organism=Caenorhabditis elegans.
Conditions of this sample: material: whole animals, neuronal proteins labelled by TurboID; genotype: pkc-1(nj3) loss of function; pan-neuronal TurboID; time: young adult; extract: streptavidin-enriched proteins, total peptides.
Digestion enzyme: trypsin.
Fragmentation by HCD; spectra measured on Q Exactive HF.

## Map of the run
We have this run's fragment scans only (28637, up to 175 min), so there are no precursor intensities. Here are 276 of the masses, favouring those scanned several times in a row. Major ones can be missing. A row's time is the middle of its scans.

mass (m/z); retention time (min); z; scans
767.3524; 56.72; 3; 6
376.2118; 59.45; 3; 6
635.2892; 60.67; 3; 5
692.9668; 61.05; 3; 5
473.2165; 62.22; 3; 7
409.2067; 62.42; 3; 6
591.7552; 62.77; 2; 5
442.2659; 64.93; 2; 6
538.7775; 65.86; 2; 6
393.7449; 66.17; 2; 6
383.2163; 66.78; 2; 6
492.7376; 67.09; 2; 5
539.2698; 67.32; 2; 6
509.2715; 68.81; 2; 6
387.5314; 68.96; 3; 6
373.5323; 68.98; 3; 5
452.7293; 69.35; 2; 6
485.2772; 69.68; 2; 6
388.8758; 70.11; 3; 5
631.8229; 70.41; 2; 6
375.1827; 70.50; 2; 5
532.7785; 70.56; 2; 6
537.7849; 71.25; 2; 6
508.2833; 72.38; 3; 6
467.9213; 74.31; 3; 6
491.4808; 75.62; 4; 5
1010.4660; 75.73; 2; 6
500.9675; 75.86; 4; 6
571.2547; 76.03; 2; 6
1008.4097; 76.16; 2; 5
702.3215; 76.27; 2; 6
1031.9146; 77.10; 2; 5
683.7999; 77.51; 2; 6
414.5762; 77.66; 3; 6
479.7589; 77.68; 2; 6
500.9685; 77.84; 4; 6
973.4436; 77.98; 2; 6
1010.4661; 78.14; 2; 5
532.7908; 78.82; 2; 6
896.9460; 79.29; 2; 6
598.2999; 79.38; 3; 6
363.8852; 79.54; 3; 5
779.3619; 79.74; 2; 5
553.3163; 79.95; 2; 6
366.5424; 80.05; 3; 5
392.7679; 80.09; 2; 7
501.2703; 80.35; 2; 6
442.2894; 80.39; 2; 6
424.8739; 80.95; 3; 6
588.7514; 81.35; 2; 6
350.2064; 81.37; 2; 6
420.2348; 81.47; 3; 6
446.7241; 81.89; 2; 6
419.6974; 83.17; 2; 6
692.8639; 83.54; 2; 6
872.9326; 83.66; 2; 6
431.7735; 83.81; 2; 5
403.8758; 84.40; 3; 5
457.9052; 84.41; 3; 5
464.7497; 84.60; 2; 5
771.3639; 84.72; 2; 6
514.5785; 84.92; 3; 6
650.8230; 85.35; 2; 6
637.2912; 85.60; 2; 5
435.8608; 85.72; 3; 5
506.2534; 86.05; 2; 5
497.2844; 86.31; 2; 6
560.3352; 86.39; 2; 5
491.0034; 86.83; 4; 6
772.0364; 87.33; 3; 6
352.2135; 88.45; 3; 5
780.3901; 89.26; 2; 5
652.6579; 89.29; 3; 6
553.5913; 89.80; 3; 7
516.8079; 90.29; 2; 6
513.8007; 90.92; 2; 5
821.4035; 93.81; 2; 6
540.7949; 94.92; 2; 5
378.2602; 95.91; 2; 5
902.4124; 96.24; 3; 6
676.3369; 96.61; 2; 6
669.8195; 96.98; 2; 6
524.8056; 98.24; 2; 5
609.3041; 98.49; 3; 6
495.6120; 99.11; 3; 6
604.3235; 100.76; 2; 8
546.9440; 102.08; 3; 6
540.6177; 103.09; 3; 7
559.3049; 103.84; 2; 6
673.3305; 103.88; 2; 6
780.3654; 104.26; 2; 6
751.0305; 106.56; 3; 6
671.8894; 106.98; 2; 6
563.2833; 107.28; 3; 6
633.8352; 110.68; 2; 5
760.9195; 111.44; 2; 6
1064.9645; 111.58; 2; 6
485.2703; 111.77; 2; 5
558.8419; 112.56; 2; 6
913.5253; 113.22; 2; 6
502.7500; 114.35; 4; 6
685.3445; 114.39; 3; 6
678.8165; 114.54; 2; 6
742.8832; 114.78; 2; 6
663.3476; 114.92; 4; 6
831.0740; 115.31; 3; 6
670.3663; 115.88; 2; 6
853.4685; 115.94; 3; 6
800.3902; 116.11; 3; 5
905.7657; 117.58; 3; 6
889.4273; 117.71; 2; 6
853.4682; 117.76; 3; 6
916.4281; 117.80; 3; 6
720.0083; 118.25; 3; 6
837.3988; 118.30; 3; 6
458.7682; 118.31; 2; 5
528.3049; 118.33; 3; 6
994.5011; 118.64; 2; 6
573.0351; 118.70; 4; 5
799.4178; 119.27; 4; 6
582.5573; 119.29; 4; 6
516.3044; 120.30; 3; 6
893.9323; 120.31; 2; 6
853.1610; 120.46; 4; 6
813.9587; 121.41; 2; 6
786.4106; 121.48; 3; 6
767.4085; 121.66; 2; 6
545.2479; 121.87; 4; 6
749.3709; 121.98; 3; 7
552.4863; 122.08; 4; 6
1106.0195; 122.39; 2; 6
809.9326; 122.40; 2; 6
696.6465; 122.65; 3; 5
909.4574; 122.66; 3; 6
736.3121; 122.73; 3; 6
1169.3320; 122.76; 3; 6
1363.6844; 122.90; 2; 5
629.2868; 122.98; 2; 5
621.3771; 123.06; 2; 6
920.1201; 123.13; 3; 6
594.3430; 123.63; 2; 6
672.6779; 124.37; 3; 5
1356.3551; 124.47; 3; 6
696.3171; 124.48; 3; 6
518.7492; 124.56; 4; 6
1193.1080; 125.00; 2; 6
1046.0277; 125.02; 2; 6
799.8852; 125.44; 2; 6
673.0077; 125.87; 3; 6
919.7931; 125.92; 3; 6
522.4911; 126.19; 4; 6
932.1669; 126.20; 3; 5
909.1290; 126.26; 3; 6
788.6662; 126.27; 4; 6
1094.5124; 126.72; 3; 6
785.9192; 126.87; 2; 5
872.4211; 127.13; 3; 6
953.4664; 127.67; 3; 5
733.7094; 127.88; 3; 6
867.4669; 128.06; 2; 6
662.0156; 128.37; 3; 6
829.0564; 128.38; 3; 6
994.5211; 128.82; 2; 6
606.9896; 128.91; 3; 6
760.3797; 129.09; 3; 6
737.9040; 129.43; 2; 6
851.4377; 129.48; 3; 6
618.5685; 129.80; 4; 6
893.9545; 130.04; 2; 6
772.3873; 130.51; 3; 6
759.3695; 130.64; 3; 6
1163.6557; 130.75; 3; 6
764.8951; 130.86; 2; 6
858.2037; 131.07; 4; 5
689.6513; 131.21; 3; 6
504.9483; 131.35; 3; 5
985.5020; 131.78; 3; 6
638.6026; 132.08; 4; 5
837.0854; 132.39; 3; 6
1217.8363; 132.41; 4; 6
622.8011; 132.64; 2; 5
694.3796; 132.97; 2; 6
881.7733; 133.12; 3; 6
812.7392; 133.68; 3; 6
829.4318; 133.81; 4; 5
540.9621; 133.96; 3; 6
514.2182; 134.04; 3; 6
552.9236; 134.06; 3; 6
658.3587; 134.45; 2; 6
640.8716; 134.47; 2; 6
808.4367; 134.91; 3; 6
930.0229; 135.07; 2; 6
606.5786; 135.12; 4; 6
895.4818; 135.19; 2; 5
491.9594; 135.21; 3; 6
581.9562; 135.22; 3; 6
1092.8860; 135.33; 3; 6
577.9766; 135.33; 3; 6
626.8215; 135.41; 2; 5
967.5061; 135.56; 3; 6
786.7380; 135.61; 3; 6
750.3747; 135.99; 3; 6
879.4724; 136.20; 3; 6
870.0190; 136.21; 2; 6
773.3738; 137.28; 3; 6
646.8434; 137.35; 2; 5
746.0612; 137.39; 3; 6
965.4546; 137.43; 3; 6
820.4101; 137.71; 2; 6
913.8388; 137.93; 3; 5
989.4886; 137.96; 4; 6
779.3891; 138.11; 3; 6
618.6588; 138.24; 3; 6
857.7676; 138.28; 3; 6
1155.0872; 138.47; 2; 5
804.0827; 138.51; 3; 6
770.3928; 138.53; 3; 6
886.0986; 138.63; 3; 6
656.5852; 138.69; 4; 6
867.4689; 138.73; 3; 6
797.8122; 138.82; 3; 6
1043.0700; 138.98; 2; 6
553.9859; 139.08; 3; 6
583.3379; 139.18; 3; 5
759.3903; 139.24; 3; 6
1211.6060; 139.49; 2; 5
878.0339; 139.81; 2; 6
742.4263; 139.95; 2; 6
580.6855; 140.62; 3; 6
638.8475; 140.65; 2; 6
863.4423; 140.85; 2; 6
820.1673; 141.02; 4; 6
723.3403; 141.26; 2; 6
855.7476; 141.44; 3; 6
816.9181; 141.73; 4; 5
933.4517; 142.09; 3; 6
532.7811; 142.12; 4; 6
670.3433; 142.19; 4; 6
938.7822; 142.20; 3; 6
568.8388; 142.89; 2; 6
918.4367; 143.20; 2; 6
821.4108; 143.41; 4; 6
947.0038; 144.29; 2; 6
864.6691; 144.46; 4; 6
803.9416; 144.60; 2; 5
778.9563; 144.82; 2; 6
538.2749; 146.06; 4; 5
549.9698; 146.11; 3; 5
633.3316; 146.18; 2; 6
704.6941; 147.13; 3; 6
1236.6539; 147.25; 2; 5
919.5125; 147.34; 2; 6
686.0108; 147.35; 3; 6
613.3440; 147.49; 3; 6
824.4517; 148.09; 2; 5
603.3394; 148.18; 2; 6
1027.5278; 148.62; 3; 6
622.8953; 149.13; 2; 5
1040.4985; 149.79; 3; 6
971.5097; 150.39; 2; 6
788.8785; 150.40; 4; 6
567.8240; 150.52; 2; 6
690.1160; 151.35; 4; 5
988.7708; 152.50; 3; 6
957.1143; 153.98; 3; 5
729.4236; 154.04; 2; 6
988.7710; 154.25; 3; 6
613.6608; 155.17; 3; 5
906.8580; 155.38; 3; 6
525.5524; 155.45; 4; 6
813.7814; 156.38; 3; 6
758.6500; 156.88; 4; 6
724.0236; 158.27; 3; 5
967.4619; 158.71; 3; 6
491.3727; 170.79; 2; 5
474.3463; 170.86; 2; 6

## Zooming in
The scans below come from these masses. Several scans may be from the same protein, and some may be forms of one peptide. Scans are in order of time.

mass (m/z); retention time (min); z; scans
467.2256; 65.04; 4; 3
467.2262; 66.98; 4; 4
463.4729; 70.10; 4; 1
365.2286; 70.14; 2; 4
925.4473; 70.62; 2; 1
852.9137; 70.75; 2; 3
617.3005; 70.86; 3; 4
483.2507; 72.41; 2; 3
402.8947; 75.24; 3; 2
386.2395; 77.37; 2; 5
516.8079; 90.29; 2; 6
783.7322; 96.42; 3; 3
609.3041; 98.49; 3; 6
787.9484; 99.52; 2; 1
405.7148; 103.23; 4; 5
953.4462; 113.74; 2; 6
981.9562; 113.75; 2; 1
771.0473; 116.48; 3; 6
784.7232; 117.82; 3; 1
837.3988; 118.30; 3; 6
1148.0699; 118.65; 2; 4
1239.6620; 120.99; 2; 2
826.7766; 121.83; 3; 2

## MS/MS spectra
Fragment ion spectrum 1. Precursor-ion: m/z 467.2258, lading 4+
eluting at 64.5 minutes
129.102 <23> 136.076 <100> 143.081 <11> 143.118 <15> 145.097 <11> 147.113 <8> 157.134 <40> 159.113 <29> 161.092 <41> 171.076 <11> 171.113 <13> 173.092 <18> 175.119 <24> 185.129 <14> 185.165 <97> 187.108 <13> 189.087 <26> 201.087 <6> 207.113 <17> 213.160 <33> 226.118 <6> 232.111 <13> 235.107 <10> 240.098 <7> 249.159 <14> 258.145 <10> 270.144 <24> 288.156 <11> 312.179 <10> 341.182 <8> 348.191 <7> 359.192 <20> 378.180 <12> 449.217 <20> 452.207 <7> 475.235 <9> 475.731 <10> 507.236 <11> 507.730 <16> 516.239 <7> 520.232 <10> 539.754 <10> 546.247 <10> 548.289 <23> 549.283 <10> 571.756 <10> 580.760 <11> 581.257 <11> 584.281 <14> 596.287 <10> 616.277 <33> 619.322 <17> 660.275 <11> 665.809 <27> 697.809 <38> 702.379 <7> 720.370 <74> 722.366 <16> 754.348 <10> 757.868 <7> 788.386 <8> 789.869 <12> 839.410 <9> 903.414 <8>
Best match: TSVAIYAEQDKNSM[Oxidation]HR - 0.99
Matched peaks: 175.12: y1, 312.18: y2, 546.25: y4, 788.39: y6, 903.41: y7, 452.21: y7 2+, 516.24: y8 2+, 580.76: y9 2+, 616.28: y10 2+, 697.81: y11 2+, 754.35: y12 2+, 789.87: y13 2+, 839.41: y14 2+, 189.09: b2, 288.16: b3, 359.19: b4, 596.29: y5-CH4SO, 507.24: y8-H2O 2+, 507.73: y8-NH3 2+, 571.76: y9-H2O 2+, 584.28: y10-CH4SO 2+, 665.81: y11-CH4SO 2+, 757.87: y13-CH4SO 2+, 171.08: b2-H2O, 270.14: b3-H2O, 341.18: b4-H2O, 161.09: a2, 143.12: VA-CO internal, 157.13: AI-CO internal, 159.11: SV-CO internal, 171.11: VA internal, 173.09: AE-CO internal, 185.13: AI internal, 187.11: SV internal, 201.09: AE internal, 207.11: YA-CO internal, 235.11: YA internal, 258.15: SVA internal, 348.19: AIY internal, 136.08: immonium Y, 581.26: y9 2+ M+1
Further peaks fit a co-eluting peptide: LVTAVAC[Carbamidomethyl]AK [z=2] - 147.11: y1, 213.16: b2, 378.18: y3, 449.22: y4, 548.29: y5, 619.32: y6, 720.37: y7

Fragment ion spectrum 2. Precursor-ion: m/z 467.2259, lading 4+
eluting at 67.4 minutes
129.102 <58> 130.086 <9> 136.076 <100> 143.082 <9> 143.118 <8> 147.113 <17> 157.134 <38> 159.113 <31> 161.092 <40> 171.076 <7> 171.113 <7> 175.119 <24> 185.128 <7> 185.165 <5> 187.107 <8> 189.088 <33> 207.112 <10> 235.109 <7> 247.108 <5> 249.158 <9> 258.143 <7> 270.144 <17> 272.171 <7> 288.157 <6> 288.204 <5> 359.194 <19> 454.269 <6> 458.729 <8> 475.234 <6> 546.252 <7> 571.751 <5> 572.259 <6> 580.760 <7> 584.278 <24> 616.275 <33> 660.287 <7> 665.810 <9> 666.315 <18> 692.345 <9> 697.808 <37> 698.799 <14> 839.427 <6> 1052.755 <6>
The same precursor as scan 1, but 3 min later. Shared peaks include that scan's b2, b3, b4, y1, y4, y9 2+, y10 2+ and y11 2+.
Best match: TSVAIYAEQDKNSM[Oxidation]HR - 0.99
Matched peaks: 175.12: y1, 546.25: y4, 660.29: y5, 580.76: y9 2+, 616.28: y10 2+, 697.81: y11 2+, 189.09: b2, 288.16: b3, 359.19: b4, 571.75: y9-H2O 2+, 584.28: y10-CH4SO 2+, 665.81: y11-CH4SO 2+, 171.08: b2-H2O, 270.14: b3-H2O, 454.27: b5-H2O, 161.09: a2, 143.12: VA-CO internal, 157.13: AI-CO internal, 159.11: SV-CO internal, 171.11: VA internal, 185.13: AI internal, 187.11: SV internal, 207.11: YA-CO internal, 235.11: YA internal, 258.14: SVA internal, 136.08: immonium Y

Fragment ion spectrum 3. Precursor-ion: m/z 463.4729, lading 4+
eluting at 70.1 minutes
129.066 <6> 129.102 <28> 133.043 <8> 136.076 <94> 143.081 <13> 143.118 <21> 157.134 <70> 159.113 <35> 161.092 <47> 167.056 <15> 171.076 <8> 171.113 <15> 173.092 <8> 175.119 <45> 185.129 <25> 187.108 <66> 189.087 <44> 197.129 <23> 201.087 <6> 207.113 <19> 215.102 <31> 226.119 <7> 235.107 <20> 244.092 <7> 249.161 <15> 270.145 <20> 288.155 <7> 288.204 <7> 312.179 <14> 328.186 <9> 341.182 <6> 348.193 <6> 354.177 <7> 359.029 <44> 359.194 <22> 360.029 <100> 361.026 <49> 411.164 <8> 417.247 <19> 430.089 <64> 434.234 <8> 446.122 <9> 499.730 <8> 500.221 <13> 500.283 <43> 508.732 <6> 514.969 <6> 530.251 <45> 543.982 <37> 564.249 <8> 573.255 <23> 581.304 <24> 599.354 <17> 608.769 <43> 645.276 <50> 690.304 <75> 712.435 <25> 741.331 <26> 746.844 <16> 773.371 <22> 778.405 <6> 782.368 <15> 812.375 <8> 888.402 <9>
Compared with scan 1, the neutral mass is about 15.01 Da lighter. Shared peaks include scan 1's b2, b3, b4, y1 and y2. Moved by the same mass, divided by the ion's charge: scan 1's y6 to 773.37, y7 to 888.40, y8 2+ to 508.73, y9 2+ to 573.26, y10 2+ to 608.77.
Best match: TSVAIYAEQDKN[Deamidated]SMHR - 0.99
Matched peaks: 175.12: y1, 312.18: y2, 530.25: y4, 645.28: y5, 773.37: y6, 888.40: y7, 508.73: y8 2+, 573.26: y9 2+, 608.77: y10 2+, 690.30: y11 2+, 746.84: y12 2+, 782.37: y13 2+, 189.09: b2, 288.16: b3, 359.19: b4, 499.73: y8-H2O 2+, 500.22: y8-NH3 2+, 564.25: y9-H2O 2+, 171.08: b2-H2O, 270.15: b3-H2O, 341.18: b4-H2O, 161.09: a2, 143.12: VA-CO internal, 157.13: AI-CO internal, 159.11: SV-CO internal, 171.11: VA internal, 173.09: AE-CO internal, 185.13: AI internal, 187.11: SV internal, 201.09: AE internal, 207.11: YA-CO internal, 235.11: YA internal, 244.09: QD internal, 348.19: AIY internal, 136.08: immonium Y

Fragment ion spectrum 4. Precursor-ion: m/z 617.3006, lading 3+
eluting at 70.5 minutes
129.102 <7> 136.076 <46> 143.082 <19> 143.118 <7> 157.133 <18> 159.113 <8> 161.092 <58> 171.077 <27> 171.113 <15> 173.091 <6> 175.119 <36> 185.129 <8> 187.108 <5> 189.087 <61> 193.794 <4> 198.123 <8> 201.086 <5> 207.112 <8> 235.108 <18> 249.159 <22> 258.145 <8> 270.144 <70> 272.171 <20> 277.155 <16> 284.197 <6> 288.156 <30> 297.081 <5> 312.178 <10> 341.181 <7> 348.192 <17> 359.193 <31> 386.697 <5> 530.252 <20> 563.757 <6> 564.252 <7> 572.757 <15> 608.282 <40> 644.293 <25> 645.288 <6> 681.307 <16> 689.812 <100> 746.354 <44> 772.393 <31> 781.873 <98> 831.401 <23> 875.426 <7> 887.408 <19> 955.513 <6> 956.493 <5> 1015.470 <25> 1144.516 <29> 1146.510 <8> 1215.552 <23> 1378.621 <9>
Compared with scan 3, this peptide measures about 0.98 Da lighter. Shared peaks include scan 3's b2, b3, b4, y1, y2 and y4. Moved by the same mass, divided by the ion's charge: that scan's y5 to 644.29, y6 to 772.39, y7 to 887.41, y9 2+ to 572.76, y10 2+ to 608.28.
Best match: TSVAIYAEQDKNSMHR - 0.99
Matched peaks: 175.12: y1, 312.18: y2, 530.25: y4, 644.29: y5, 772.39: y6, 386.70: y6 2+, 887.41: y7, 1015.47: y8, 1144.52: y9, 572.76: y9 2+, 1215.55: y10, 608.28: y10 2+, 1378.62: y11, 689.81: y11 2+, 746.35: y12 2+, 781.87: y13 2+, 831.40: y14 2+, 189.09: b2, 288.16: b3, 359.19: b4, 563.76: y9-H2O 2+, 564.25: y9-NH3 2+, 681.31: y11-NH3 2+, 171.08: b2-H2O, 270.14: b3-H2O, 341.18: b4-H2O, 161.09: a2, 143.12: VA-CO internal, 157.13: AI-CO internal, 159.11: SV-CO internal, 171.11: VA internal, 173.09: AE-CO internal, 185.13: AI internal, 187.11: SV internal, 201.09: AE internal, 207.11: YA-CO internal, 235.11: YA internal, 249.16: IY-CO internal, 258.15: SVA internal, 277.16: IY internal, 284.20: VAI internal, 348.19: AIY internal, 136.08: immonium Y

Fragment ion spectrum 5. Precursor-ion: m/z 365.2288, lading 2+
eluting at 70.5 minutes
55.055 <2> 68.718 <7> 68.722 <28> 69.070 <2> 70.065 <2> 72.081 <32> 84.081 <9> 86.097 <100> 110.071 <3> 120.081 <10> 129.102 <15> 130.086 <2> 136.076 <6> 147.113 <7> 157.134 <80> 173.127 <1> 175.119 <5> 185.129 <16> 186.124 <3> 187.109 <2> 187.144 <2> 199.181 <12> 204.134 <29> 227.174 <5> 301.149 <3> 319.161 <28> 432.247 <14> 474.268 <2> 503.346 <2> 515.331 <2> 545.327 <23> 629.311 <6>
Best match: AIIIDGK - 0.90
Matched peaks: 147.11: y1, 204.13: y2, 319.16: y3, 432.25: y4, 545.33: y5, 185.13: b2, 129.10: y1-H2O, 130.09: y1-NH3, 186.12: y2-H2O, 187.11: y2-NH3, 301.15: y3-H2O, 157.13: a2, 199.18: II-CO internal, 227.17: II internal, 84.08: immonium K-NH3, 86.10: immonium L/I

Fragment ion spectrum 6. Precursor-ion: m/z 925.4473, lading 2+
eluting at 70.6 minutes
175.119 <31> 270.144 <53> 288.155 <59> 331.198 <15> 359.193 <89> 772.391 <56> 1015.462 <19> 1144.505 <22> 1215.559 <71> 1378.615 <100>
Same neutral mass as scan 4, at another charge and at about the same time. Recurring here: that scan's b3, b4, y1, y6, y8, y9, y10 and y11.
Best match: TSVAIYAEQDKNSMHR - 0.99
Matched peaks: 175.12: y1, 772.39: y6, 1015.46: y8, 1144.51: y9, 1215.56: y10, 1378.62: y11, 288.16: b3, 359.19: b4, 270.14: b3-H2O, 331.20: a4

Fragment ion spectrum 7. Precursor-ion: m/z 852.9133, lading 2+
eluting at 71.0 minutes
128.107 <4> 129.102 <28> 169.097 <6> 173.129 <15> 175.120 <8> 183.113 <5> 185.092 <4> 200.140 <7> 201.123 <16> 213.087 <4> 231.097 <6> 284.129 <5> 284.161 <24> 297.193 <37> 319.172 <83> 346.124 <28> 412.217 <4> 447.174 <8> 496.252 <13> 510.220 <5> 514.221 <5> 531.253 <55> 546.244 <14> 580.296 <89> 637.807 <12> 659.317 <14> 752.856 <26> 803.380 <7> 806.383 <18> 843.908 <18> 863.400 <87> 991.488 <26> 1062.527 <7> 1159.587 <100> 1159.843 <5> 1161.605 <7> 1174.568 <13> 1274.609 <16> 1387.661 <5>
Best match: VTTEDPAKGFQPDSGR - 0.99
Matched peaks: 175.12: y1, 319.17: y3, 531.25: y5, 659.32: y6, 806.38: y7, 863.40: y8, 991.49: y9, 496.25: y9 2+, 1062.53: y10, 1159.59: y11, 580.30: y11 2+, 1274.61: y12, 637.81: y12 2+, 752.86: y14 2+, 803.38: y15 2+, 201.12: b2, 546.24: b5, 1174.57: b11, 514.22: y5-NH3, 183.11: b2-H2O, 284.16: b3-H2O, 173.13: a2, 843.91: p-H2O 2+, 169.10: PA internal, 185.09: DP-CO internal, 200.14: AK internal, 213.09: DP internal, 231.10: TE internal, 297.19: PAK internal, 346.12: TED internal, 412.22: DPAK internal, 447.17: TTED internal

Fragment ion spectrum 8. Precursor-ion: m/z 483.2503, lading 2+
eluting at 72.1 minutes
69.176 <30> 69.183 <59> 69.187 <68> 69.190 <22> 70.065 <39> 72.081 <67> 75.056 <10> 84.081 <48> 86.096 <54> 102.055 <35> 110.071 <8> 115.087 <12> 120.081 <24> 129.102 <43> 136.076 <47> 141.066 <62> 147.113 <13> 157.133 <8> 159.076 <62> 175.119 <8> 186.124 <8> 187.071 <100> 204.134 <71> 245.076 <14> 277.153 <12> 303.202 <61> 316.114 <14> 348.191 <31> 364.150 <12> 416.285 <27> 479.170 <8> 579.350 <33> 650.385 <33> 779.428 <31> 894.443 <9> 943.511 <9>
Best match: ADEAYLVGK - 0.99
Matched peaks: 147.11: y1, 204.13: y2, 303.20: y3, 416.29: y4, 579.35: y5, 650.39: y6, 779.43: y7, 187.07: b2, 316.11: b3, 129.10: y1-H2O, 186.12: y2-H2O, 159.08: a2, 245.08: DE internal, 277.15: YL internal, 348.19: AYL internal, 364.15: EAY internal, 72.08: immonium V, 84.08: immonium K-NH3, 86.10: immonium L/I, 102.06: immonium E, 136.08: immonium Y

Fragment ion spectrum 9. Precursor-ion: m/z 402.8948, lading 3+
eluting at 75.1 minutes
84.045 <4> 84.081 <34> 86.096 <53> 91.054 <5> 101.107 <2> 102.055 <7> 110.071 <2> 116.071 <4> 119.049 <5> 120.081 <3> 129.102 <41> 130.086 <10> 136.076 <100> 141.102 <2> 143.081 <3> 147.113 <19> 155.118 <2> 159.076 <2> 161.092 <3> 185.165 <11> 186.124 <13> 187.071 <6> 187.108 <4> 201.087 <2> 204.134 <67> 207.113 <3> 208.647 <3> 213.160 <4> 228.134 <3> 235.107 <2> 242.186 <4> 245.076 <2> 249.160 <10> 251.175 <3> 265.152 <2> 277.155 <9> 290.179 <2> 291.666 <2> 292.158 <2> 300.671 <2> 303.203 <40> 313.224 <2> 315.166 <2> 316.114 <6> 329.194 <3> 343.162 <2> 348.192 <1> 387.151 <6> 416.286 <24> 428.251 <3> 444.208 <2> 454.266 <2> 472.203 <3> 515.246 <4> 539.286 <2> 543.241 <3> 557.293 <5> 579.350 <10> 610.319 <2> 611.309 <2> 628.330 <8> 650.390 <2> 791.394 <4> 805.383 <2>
Compared with scan 8, this peptide measures about 241.18 Da heavier. Recurring here: scan 8's y1, y2, y3, y4, y5 and y6. Moved by the same mass: scan 8's b2 to 428.25 (b4 here), b3 to 557.29 (b5 here).
Best match: LKADEAYLVGK - 0.99
Matched peaks: 147.11: y1, 204.13: y2, 303.20: y3, 416.29: y4, 208.65: y4 2+, 579.35: y5, 290.18: y5 2+, 650.39: y6, 242.19: b2, 313.22: b3, 428.25: b4, 557.29: b5, 628.33: b6, 791.39: b7, 129.10: y1-H2O, 130.09: y1-NH3, 186.12: y2-H2O, 187.11: y2-NH3, 539.29: b5-H2O, 610.32: b6-H2O, 611.31: b6-NH3, 159.08: AD-CO internal, 185.17: LV-CO internal, 187.07: AD internal, 201.09: EA internal, 207.11: AY-CO internal, 213.16: LV internal, 235.11: AY internal, 245.08: DE internal, 249.16: YL-CO internal, 277.16: YL internal, 315.17: KAD internal, 316.11: ADE internal, 348.19: AYL internal, 387.15: ADEA internal, 444.21: KADE internal, 84.05: immonium E-H2O, 84.08: immonium K-NH3, 86.10: immonium L/I, 101.11: immonium K, 102.06: immonium E, 136.08: immonium Y

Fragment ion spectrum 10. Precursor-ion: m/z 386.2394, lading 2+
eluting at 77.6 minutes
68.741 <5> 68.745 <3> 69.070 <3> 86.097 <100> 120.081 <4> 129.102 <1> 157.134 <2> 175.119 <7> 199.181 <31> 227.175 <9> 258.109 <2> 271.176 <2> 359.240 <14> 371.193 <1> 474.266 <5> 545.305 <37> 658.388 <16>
Best match: ILADALR - 0.98
Matched peaks: 175.12: y1, 359.24: y3, 474.27: y4, 545.31: y5, 658.39: y6, 227.18: b2, 271.18: y2-NH3, 199.18: a2, 258.11: ADA internal, 371.19: LADA internal, 86.10: immonium L/I

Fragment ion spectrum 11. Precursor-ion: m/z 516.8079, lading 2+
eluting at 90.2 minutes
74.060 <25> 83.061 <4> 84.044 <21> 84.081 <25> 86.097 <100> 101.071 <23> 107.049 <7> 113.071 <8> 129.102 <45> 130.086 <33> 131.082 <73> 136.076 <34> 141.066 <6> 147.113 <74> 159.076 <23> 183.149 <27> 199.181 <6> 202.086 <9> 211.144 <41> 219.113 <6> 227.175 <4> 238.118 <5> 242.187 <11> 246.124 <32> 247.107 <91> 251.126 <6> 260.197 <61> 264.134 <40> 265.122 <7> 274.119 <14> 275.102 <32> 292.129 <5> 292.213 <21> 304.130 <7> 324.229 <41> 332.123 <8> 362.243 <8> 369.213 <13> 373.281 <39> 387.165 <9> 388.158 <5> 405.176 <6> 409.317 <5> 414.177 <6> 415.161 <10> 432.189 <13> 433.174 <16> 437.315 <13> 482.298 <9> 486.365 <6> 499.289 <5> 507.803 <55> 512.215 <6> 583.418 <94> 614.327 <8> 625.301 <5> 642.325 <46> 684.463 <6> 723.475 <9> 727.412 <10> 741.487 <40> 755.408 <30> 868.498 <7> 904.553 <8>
Best match: QYGTPIILK - 0.99
Matched peaks: 147.11: y1, 260.20: y2, 373.28: y3, 486.37: y4, 583.42: y5, 292.21: y5 2+, 684.46: y6, 741.49: y7, 904.55: y8, 292.13: b2, 129.10: y1-H2O, 130.09: y1-NH3, 242.19: y2-H2O, 723.48: y7-H2O, 362.24: y7-H2O 2+, 274.12: b2-H2O, 275.10: b2-NH3, 332.12: b3-NH3, 432.19: b4-H2O, 433.17: b4-NH3, 642.33: b6-H2O, 755.41: b7-H2O, 868.50: b8-H2O, 101.07: a1, 264.13: a2, 507.80: p-H2O 2+, 131.08: GT-CO internal, 141.07: GT-H2O internal, 159.08: GT internal, 183.15: PI-CO internal, 199.18: II-CO internal, 211.14: PI internal, 227.18: II internal, 324.23: PII internal, 369.21: GTPI internal, 437.32: PIIL internal, 74.06: immonium T, 84.04: immonium Q-NH3, 84.08: immonium K-NH3, 86.10: immonium L/I, 136.08: immonium Y

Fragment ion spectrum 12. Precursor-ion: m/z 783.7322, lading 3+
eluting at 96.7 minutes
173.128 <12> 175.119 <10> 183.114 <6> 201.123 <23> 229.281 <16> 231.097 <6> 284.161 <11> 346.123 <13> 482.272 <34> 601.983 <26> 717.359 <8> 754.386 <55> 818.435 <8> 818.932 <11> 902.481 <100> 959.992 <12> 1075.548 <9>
Relative to scan 7, the neutral mass is about 644.36 Da heavier. Recurring here: scan 7's b2 and y1. Moved by the same mass, divided by the ion's charge: scan 7's y9 2+ to 818.44 (y14 2+ here), y11 2+ to 902.48 (y16 2+ here), y12 2+ to 959.99 (y17 2+ here).
Best match: VTTEDPAKGFQPDSGRIEVFR - 0.90
Matched peaks: 175.12: y1, 482.27: y8 2+, 754.39: y13 2+, 818.44: y14 2+, 902.48: y16 2+, 959.99: y17 2+, 201.12: b2, 717.36: y12-NH3 2+, 183.11: b2-H2O, 284.16: b3-H2O, 173.13: a2, 231.10: TE internal, 346.12: TED internal, 818.93: y14 2+ M+1

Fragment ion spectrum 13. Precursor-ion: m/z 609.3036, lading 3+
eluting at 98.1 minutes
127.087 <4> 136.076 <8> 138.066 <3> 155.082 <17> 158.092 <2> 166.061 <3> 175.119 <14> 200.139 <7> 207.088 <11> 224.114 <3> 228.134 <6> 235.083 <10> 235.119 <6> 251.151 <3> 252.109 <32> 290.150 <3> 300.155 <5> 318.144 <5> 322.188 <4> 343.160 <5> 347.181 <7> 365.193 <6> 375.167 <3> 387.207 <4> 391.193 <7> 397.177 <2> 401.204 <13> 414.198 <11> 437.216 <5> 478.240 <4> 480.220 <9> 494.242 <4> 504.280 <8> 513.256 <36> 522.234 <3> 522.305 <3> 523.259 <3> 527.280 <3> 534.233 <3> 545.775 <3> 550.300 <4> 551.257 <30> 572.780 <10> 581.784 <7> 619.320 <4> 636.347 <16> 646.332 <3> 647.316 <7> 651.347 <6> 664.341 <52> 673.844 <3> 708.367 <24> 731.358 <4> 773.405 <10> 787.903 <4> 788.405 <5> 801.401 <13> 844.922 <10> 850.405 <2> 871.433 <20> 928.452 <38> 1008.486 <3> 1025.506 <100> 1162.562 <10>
Best match: HNIDAIHPGYGFLSER - 0.99
Matched peaks: 175.12: y1, 391.19: y3, 504.28: y4, 651.35: y5, 708.37: y6, 871.43: y7, 928.45: y8, 1025.51: y9, 513.26: y9 2+, 1162.56: y10, 581.78: y10 2+, 673.84: y12 2+, 731.36: y13 2+, 787.90: y14 2+, 844.92: y15 2+, 252.11: b2, 365.19: b3, 480.22: b4, 551.26: b5, 664.34: b6, 801.40: b7, 401.20: b7 2+, 478.24: b9 2+, 158.09: y1-NH3, 1008.49: y9-NH3, 572.78: y10-H2O 2+, 235.08: b2-NH3, 347.18: b3-H2O, 534.23: b5-NH3, 646.33: b6-H2O, 647.32: b6-NH3, 224.11: a2, 523.26: a5, 636.35: a6, 773.41: a7, 127.09: PG-CO internal, 155.08: PG internal, 200.14: NI-CO internal, 228.13: NI internal, 235.12: HP internal, 251.15: IH internal, 300.16: IDA internal, 318.14: PGY internal, 322.19: AIH internal, 343.16: NID internal, 375.17: PGYG internal, 414.20: NIDA internal, 437.22: DAIH internal, 522.23: PGYGF internal, 136.08: immonium Y, 788.41: y14 2+ M+1

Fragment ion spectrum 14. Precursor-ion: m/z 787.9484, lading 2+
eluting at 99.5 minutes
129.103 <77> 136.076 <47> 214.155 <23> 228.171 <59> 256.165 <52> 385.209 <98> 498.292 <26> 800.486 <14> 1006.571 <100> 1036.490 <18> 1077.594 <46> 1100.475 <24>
Best match: [Carbamidomethyl]-VVEIAPAPALPEGVR - 0.35
Matched peaks: 1006.57: y10, 1077.59: y11, 256.17: b2, 385.21: b3, 498.29: b4, 129.10: a1, 228.17: a2

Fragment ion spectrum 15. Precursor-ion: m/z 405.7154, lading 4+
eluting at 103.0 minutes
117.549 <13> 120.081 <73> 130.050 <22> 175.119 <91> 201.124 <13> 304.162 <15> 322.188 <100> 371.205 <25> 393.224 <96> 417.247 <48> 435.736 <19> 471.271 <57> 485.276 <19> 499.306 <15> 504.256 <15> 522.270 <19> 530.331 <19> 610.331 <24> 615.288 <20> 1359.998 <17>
Best match: RVDKLEEVEEAFR - 0.99
Matched peaks: 175.12: y1, 322.19: y2, 393.22: y3, 522.27: y4, 371.21: b3, 499.31: b4, 435.74: b7 2+, 485.28: b8 2+, 504.26: y4-H2O, 120.08: b2-NH3 2+

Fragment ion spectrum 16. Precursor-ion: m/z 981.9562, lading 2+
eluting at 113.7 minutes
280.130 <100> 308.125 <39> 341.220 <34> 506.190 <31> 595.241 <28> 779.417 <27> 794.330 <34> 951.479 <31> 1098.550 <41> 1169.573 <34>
Best match: [Carbamidomethyl]-SYSEAQAAFGDGSLFVEK - 0.40
Matched peaks: 779.42: y7, 951.48: y9, 1098.55: y10, 1169.57: y11, 308.13: b2, 595.24: b5, 794.33: b7, 506.19: b4-H2O, 280.13: a2

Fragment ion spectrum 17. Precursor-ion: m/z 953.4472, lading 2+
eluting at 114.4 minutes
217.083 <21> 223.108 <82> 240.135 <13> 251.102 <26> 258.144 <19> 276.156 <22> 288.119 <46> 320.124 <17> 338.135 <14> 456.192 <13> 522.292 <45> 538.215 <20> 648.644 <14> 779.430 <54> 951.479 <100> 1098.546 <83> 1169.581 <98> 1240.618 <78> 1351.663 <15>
Best match: SYSEAQAAFGDGSLFVEK - 0.99
Matched peaks: 276.16: y2, 522.29: y4, 779.43: y7, 951.48: y9, 1098.55: y10, 1169.58: y11, 1240.62: y12, 251.10: b2, 338.14: b3, 538.22: b5, 258.14: y2-H2O, 1351.66: y13-NH3, 320.12: b3-H2O, 223.11: a2, 217.08: SE internal, 288.12: SEA internal

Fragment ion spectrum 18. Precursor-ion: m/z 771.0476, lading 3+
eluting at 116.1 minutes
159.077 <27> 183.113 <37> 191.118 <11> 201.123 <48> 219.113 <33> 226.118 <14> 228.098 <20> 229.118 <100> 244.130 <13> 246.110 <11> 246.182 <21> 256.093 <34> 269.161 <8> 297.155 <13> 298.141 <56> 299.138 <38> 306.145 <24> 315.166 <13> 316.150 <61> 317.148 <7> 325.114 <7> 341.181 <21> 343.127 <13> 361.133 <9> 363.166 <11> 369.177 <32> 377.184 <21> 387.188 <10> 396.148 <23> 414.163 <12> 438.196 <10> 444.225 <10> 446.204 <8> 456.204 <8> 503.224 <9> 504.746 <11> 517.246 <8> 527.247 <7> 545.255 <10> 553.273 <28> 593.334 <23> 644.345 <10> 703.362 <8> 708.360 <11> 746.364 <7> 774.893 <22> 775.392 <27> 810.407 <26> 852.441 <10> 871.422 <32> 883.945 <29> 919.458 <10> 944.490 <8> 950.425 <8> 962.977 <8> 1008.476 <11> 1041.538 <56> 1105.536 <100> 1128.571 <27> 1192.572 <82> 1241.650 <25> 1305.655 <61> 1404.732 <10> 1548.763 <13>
Best match: LDSASAFAGSVISPHYDSLM[Oxidation]VK - 0.99
Matched peaks: 246.18: y2, 593.33: y5, 708.36: y6, 871.42: y7, 1008.48: y8, 504.75: y8 2+, 1105.54: y9, 553.27: y9 2+, 1192.57: y10, 1305.66: y11, 1404.73: y12, 1548.76: y14, 774.89: y14 2+, 810.41: y15 2+, 883.95: y16 2+, 919.46: y17 2+, 962.98: y18 2+, 229.12: b2, 316.15: b3, 387.19: b4, 545.26: b6, 944.49: y8-CH4SO, 1041.54: y9-CH4SO, 1128.57: y10-CH4SO, 1241.65: y11-CH4SO, 298.14: b3-H2O, 369.18: b4-H2O, 456.20: b5-H2O, 527.25: b6-H2O, 201.12: a2, 159.08: SA internal, 191.12: AF-CO internal, 219.11: AF internal, 226.12: GSV-H2O internal, 228.10: SAS-H2O internal, 244.13: GSV internal, 246.11: SAS internal, 306.15: SAF internal, 315.17: AGSV internal, 317.15: SASA internal, 361.13: DSAS internal, 363.17: FAGS internal, 377.18: ASAF internal, 775.39: y14 2+ M+1

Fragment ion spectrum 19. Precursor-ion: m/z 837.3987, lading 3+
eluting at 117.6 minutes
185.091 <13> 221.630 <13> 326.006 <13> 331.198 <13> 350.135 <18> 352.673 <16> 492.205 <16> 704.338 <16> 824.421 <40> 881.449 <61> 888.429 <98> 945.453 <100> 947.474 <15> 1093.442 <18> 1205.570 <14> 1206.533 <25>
Best match: SDFAAAC[Carbamidomethyl]QNAGIVFIGPSPDVM[Oxidation]AR - 0.90
Matched peaks: 704.34: y6, 352.67: y6 2+, 888.43: y8, 945.45: y9, 350.14: b3, 492.21: b5, 1093.44: b11, 1206.53: b12, 881.45: y9-CH4SO, 185.09: PS internal

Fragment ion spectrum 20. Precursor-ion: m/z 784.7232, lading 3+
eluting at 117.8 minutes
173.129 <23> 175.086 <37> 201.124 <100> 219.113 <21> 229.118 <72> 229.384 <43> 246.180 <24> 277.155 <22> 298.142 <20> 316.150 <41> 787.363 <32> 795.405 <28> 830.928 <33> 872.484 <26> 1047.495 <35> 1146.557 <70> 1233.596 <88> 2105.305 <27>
Best match: LDSASAFAGSVISPH[Carbamidomethyl]YDSLMVK - 0.30; else LDSASAFAGSVISPHYD[Carbamidomethyl]SLMVK - 0.05
Matched peaks for the leading candidate: 246.18: y2, 1146.56: y9, 1233.60: y10, 795.41: y14 2+, 830.93: y15 2+, 229.12: b2, 316.15: b3, 298.14: b3-H2O, 201.12: a2, 219.11: AF internal

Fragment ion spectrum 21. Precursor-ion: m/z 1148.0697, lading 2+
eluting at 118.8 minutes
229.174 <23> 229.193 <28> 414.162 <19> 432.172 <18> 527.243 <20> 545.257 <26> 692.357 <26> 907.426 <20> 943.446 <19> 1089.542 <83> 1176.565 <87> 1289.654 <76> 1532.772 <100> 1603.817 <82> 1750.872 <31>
Compared with scan 18, the neutral mass is about 16.00 Da lighter. Shared peaks include that scan's b6. Moved by the same mass: scan 18's y6 to 692.36, y9 to 1089.54, y10 to 1176.57, y11 to 1289.65, y14 to 1532.77.
Best match: LDSASAFAGSVISPHYDSLMVK - 0.90
Matched peaks: 692.36: y6, 1089.54: y9, 1176.57: y10, 1289.65: y11, 1532.77: y14, 1603.82: y15, 1750.87: y16, 545.26: b6, 907.43: b10, 527.24: b6-H2O

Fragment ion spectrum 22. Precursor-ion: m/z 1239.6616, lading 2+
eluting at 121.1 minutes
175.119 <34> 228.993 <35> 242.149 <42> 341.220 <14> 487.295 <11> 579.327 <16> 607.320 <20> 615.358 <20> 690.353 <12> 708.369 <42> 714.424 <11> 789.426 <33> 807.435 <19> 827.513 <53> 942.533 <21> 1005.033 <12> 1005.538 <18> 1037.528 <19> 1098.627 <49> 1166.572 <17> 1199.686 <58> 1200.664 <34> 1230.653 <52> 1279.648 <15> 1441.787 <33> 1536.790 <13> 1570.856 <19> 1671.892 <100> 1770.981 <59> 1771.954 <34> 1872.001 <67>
Best match: LQVEHTVTEEITGVDLVQAQIR - 0.99
Matched peaks: 175.12: y1, 487.30: y4, 615.36: y5, 714.42: y6, 827.51: y7, 942.53: y8, 1098.63: y10, 1199.69: y11, 1441.79: y13, 1570.86: y14, 1671.89: y15, 1770.98: y16, 1872.00: y17, 1005.03: y18 2+, 242.15: b2, 341.22: b3, 607.32: b5, 708.37: b6, 807.44: b7, 1037.53: b9, 1166.57: b10, 1279.65: b11, 1536.79: b14, 690.35: b6-H2O, 789.43: b7-H2O, 579.33: a5, 1230.65: p-H2O 2+, 1005.54: y18 2+ M+1

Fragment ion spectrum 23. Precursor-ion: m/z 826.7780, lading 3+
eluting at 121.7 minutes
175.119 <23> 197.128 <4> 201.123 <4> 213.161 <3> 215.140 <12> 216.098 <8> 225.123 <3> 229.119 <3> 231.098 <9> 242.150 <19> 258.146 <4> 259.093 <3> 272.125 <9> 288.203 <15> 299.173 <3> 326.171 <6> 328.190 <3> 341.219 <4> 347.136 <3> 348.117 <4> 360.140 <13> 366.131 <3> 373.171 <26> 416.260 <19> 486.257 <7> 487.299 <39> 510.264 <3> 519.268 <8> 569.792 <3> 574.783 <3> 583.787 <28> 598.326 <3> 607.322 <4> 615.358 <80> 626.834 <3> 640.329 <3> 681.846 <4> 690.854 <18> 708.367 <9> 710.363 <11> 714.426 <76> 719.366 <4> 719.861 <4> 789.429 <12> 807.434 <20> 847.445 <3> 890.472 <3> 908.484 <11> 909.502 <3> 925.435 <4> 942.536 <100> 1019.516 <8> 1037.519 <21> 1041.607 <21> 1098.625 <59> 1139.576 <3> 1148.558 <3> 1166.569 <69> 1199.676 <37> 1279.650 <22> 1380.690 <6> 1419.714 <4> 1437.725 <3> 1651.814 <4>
Same neutral mass as scan 22, at another charge. Recurring here: that scan's b11, y1, y4, y5, y6, y8, y10 and y11.
Best match: LQVEHTVTEEITGVDLVQAQIR - 0.99
Matched peaks: 175.12: y1, 288.20: y2, 416.26: y3, 487.30: y4, 615.36: y5, 714.43: y6, 942.54: y8, 1041.61: y9, 1098.63: y10, 1199.68: y11, 242.15: b2, 341.22: b3, 607.32: b5, 708.37: b6, 807.43: b7, 908.48: b8, 1037.52: b9, 519.27: b9 2+, 1166.57: b10, 583.79: b10 2+, 1279.65: b11, 640.33: b11 2+, 1380.69: b12, 690.85: b12 2+, 1437.73: b13, 719.37: b13 2+, 1651.81: b15, 598.33: y5-NH3, 225.12: b2-NH3, 789.43: b7-H2O, 890.47: b8-H2O, 1019.52: b9-H2O, 510.26: b9-H2O 2+, 1148.56: b10-H2O, 574.78: b10-H2O 2+, 681.85: b12-H2O 2+, 1419.71: b13-H2O, 710.36: b13-H2O 2+, 197.13: IT-H2O internal, 201.12: TV internal, 213.16: LV internal, 215.14: IT internal, 229.12: VE internal, 231.10: TE internal, 258.15: TGV internal, 259.09: EE internal, 272.13: GVD internal, 299.17: VQA internal, 360.14: TEE internal, 373.17: TGVD internal

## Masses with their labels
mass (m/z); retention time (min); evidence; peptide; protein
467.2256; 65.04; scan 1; TSVAIYAEQDKNSM[Oxidation]HR; pyc-1
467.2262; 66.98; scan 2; TSVAIYAEQDKNSM[Oxidation]HR; pyc-1
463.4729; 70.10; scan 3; TSVAIYAEQDKN[Deamidated]SMHR; pyc-1
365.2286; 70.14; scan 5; AIIIDGK; rpl-13A
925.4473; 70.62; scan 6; TSVAIYAEQDKNSMHR; pyc-1
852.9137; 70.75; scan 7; VTTEDPAKGFQPDSGR; pyc-1
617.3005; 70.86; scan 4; TSVAIYAEQDKNSMHR; pyc-1
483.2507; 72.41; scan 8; ADEAYLVGK; pyc-1
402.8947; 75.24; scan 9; LKADEAYLVGK; pyc-1
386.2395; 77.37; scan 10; ILADALR; pyc-1
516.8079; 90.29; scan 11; QYGTPIILK; pyc-1
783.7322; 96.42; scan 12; VTTEDPAKGFQPDSGRIEVFR; pyc-1
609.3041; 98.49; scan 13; HNIDAIHPGYGFLSER; pyc-1
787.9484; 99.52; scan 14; [Carbamidomethyl]-VVEIAPAPALPEGVR (only a guess); pyc-1, if the peptide is right
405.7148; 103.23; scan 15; RVDKLEEVEEAFR; pyc-1
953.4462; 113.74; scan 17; SYSEAQAAFGDGSLFVEK; pyc-1
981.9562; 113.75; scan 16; [Carbamidomethyl]-SYSEAQAAFGDGSLFVEK (only a guess); pyc-1, if the peptide is right
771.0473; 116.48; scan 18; LDSASAFAGSVISPHYDSLM[Oxidation]VK; pyc-1
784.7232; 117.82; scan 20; LDSASAFAGSVISPH[Carbamidomethyl]YDSLMVK (only a guess); pyc-1, if the peptide is right
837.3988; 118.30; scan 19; SDFAAAC[Carbamidomethyl]QNAGIVFIGPSPDVM[Oxidation]AR; pyc-1
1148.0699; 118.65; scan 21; LDSASAFAGSVISPHYDSLMVK; pyc-1
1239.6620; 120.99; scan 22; LQVEHTVTEEITGVDLVQAQIR; pyc-1
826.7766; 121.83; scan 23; LQVEHTVTEEITGVDLVQAQIR; pyc-1

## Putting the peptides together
- Scans 1, 2, 3, 4, 6, 7, 8, 9, 10, 11, 12, 13, 15, 17, 18, 19, 21, 22 and 23: 13 peptides of Pyruvate carboxylase 1 (pyc-1, O17732). These scans cover residues 57-83, 104-143, 181-189, 201-213, 215-232, 286-292, 324-345, 373-393 and 402-423 of its 1175 residues. Scans 14, 16 and 20 may belong here too.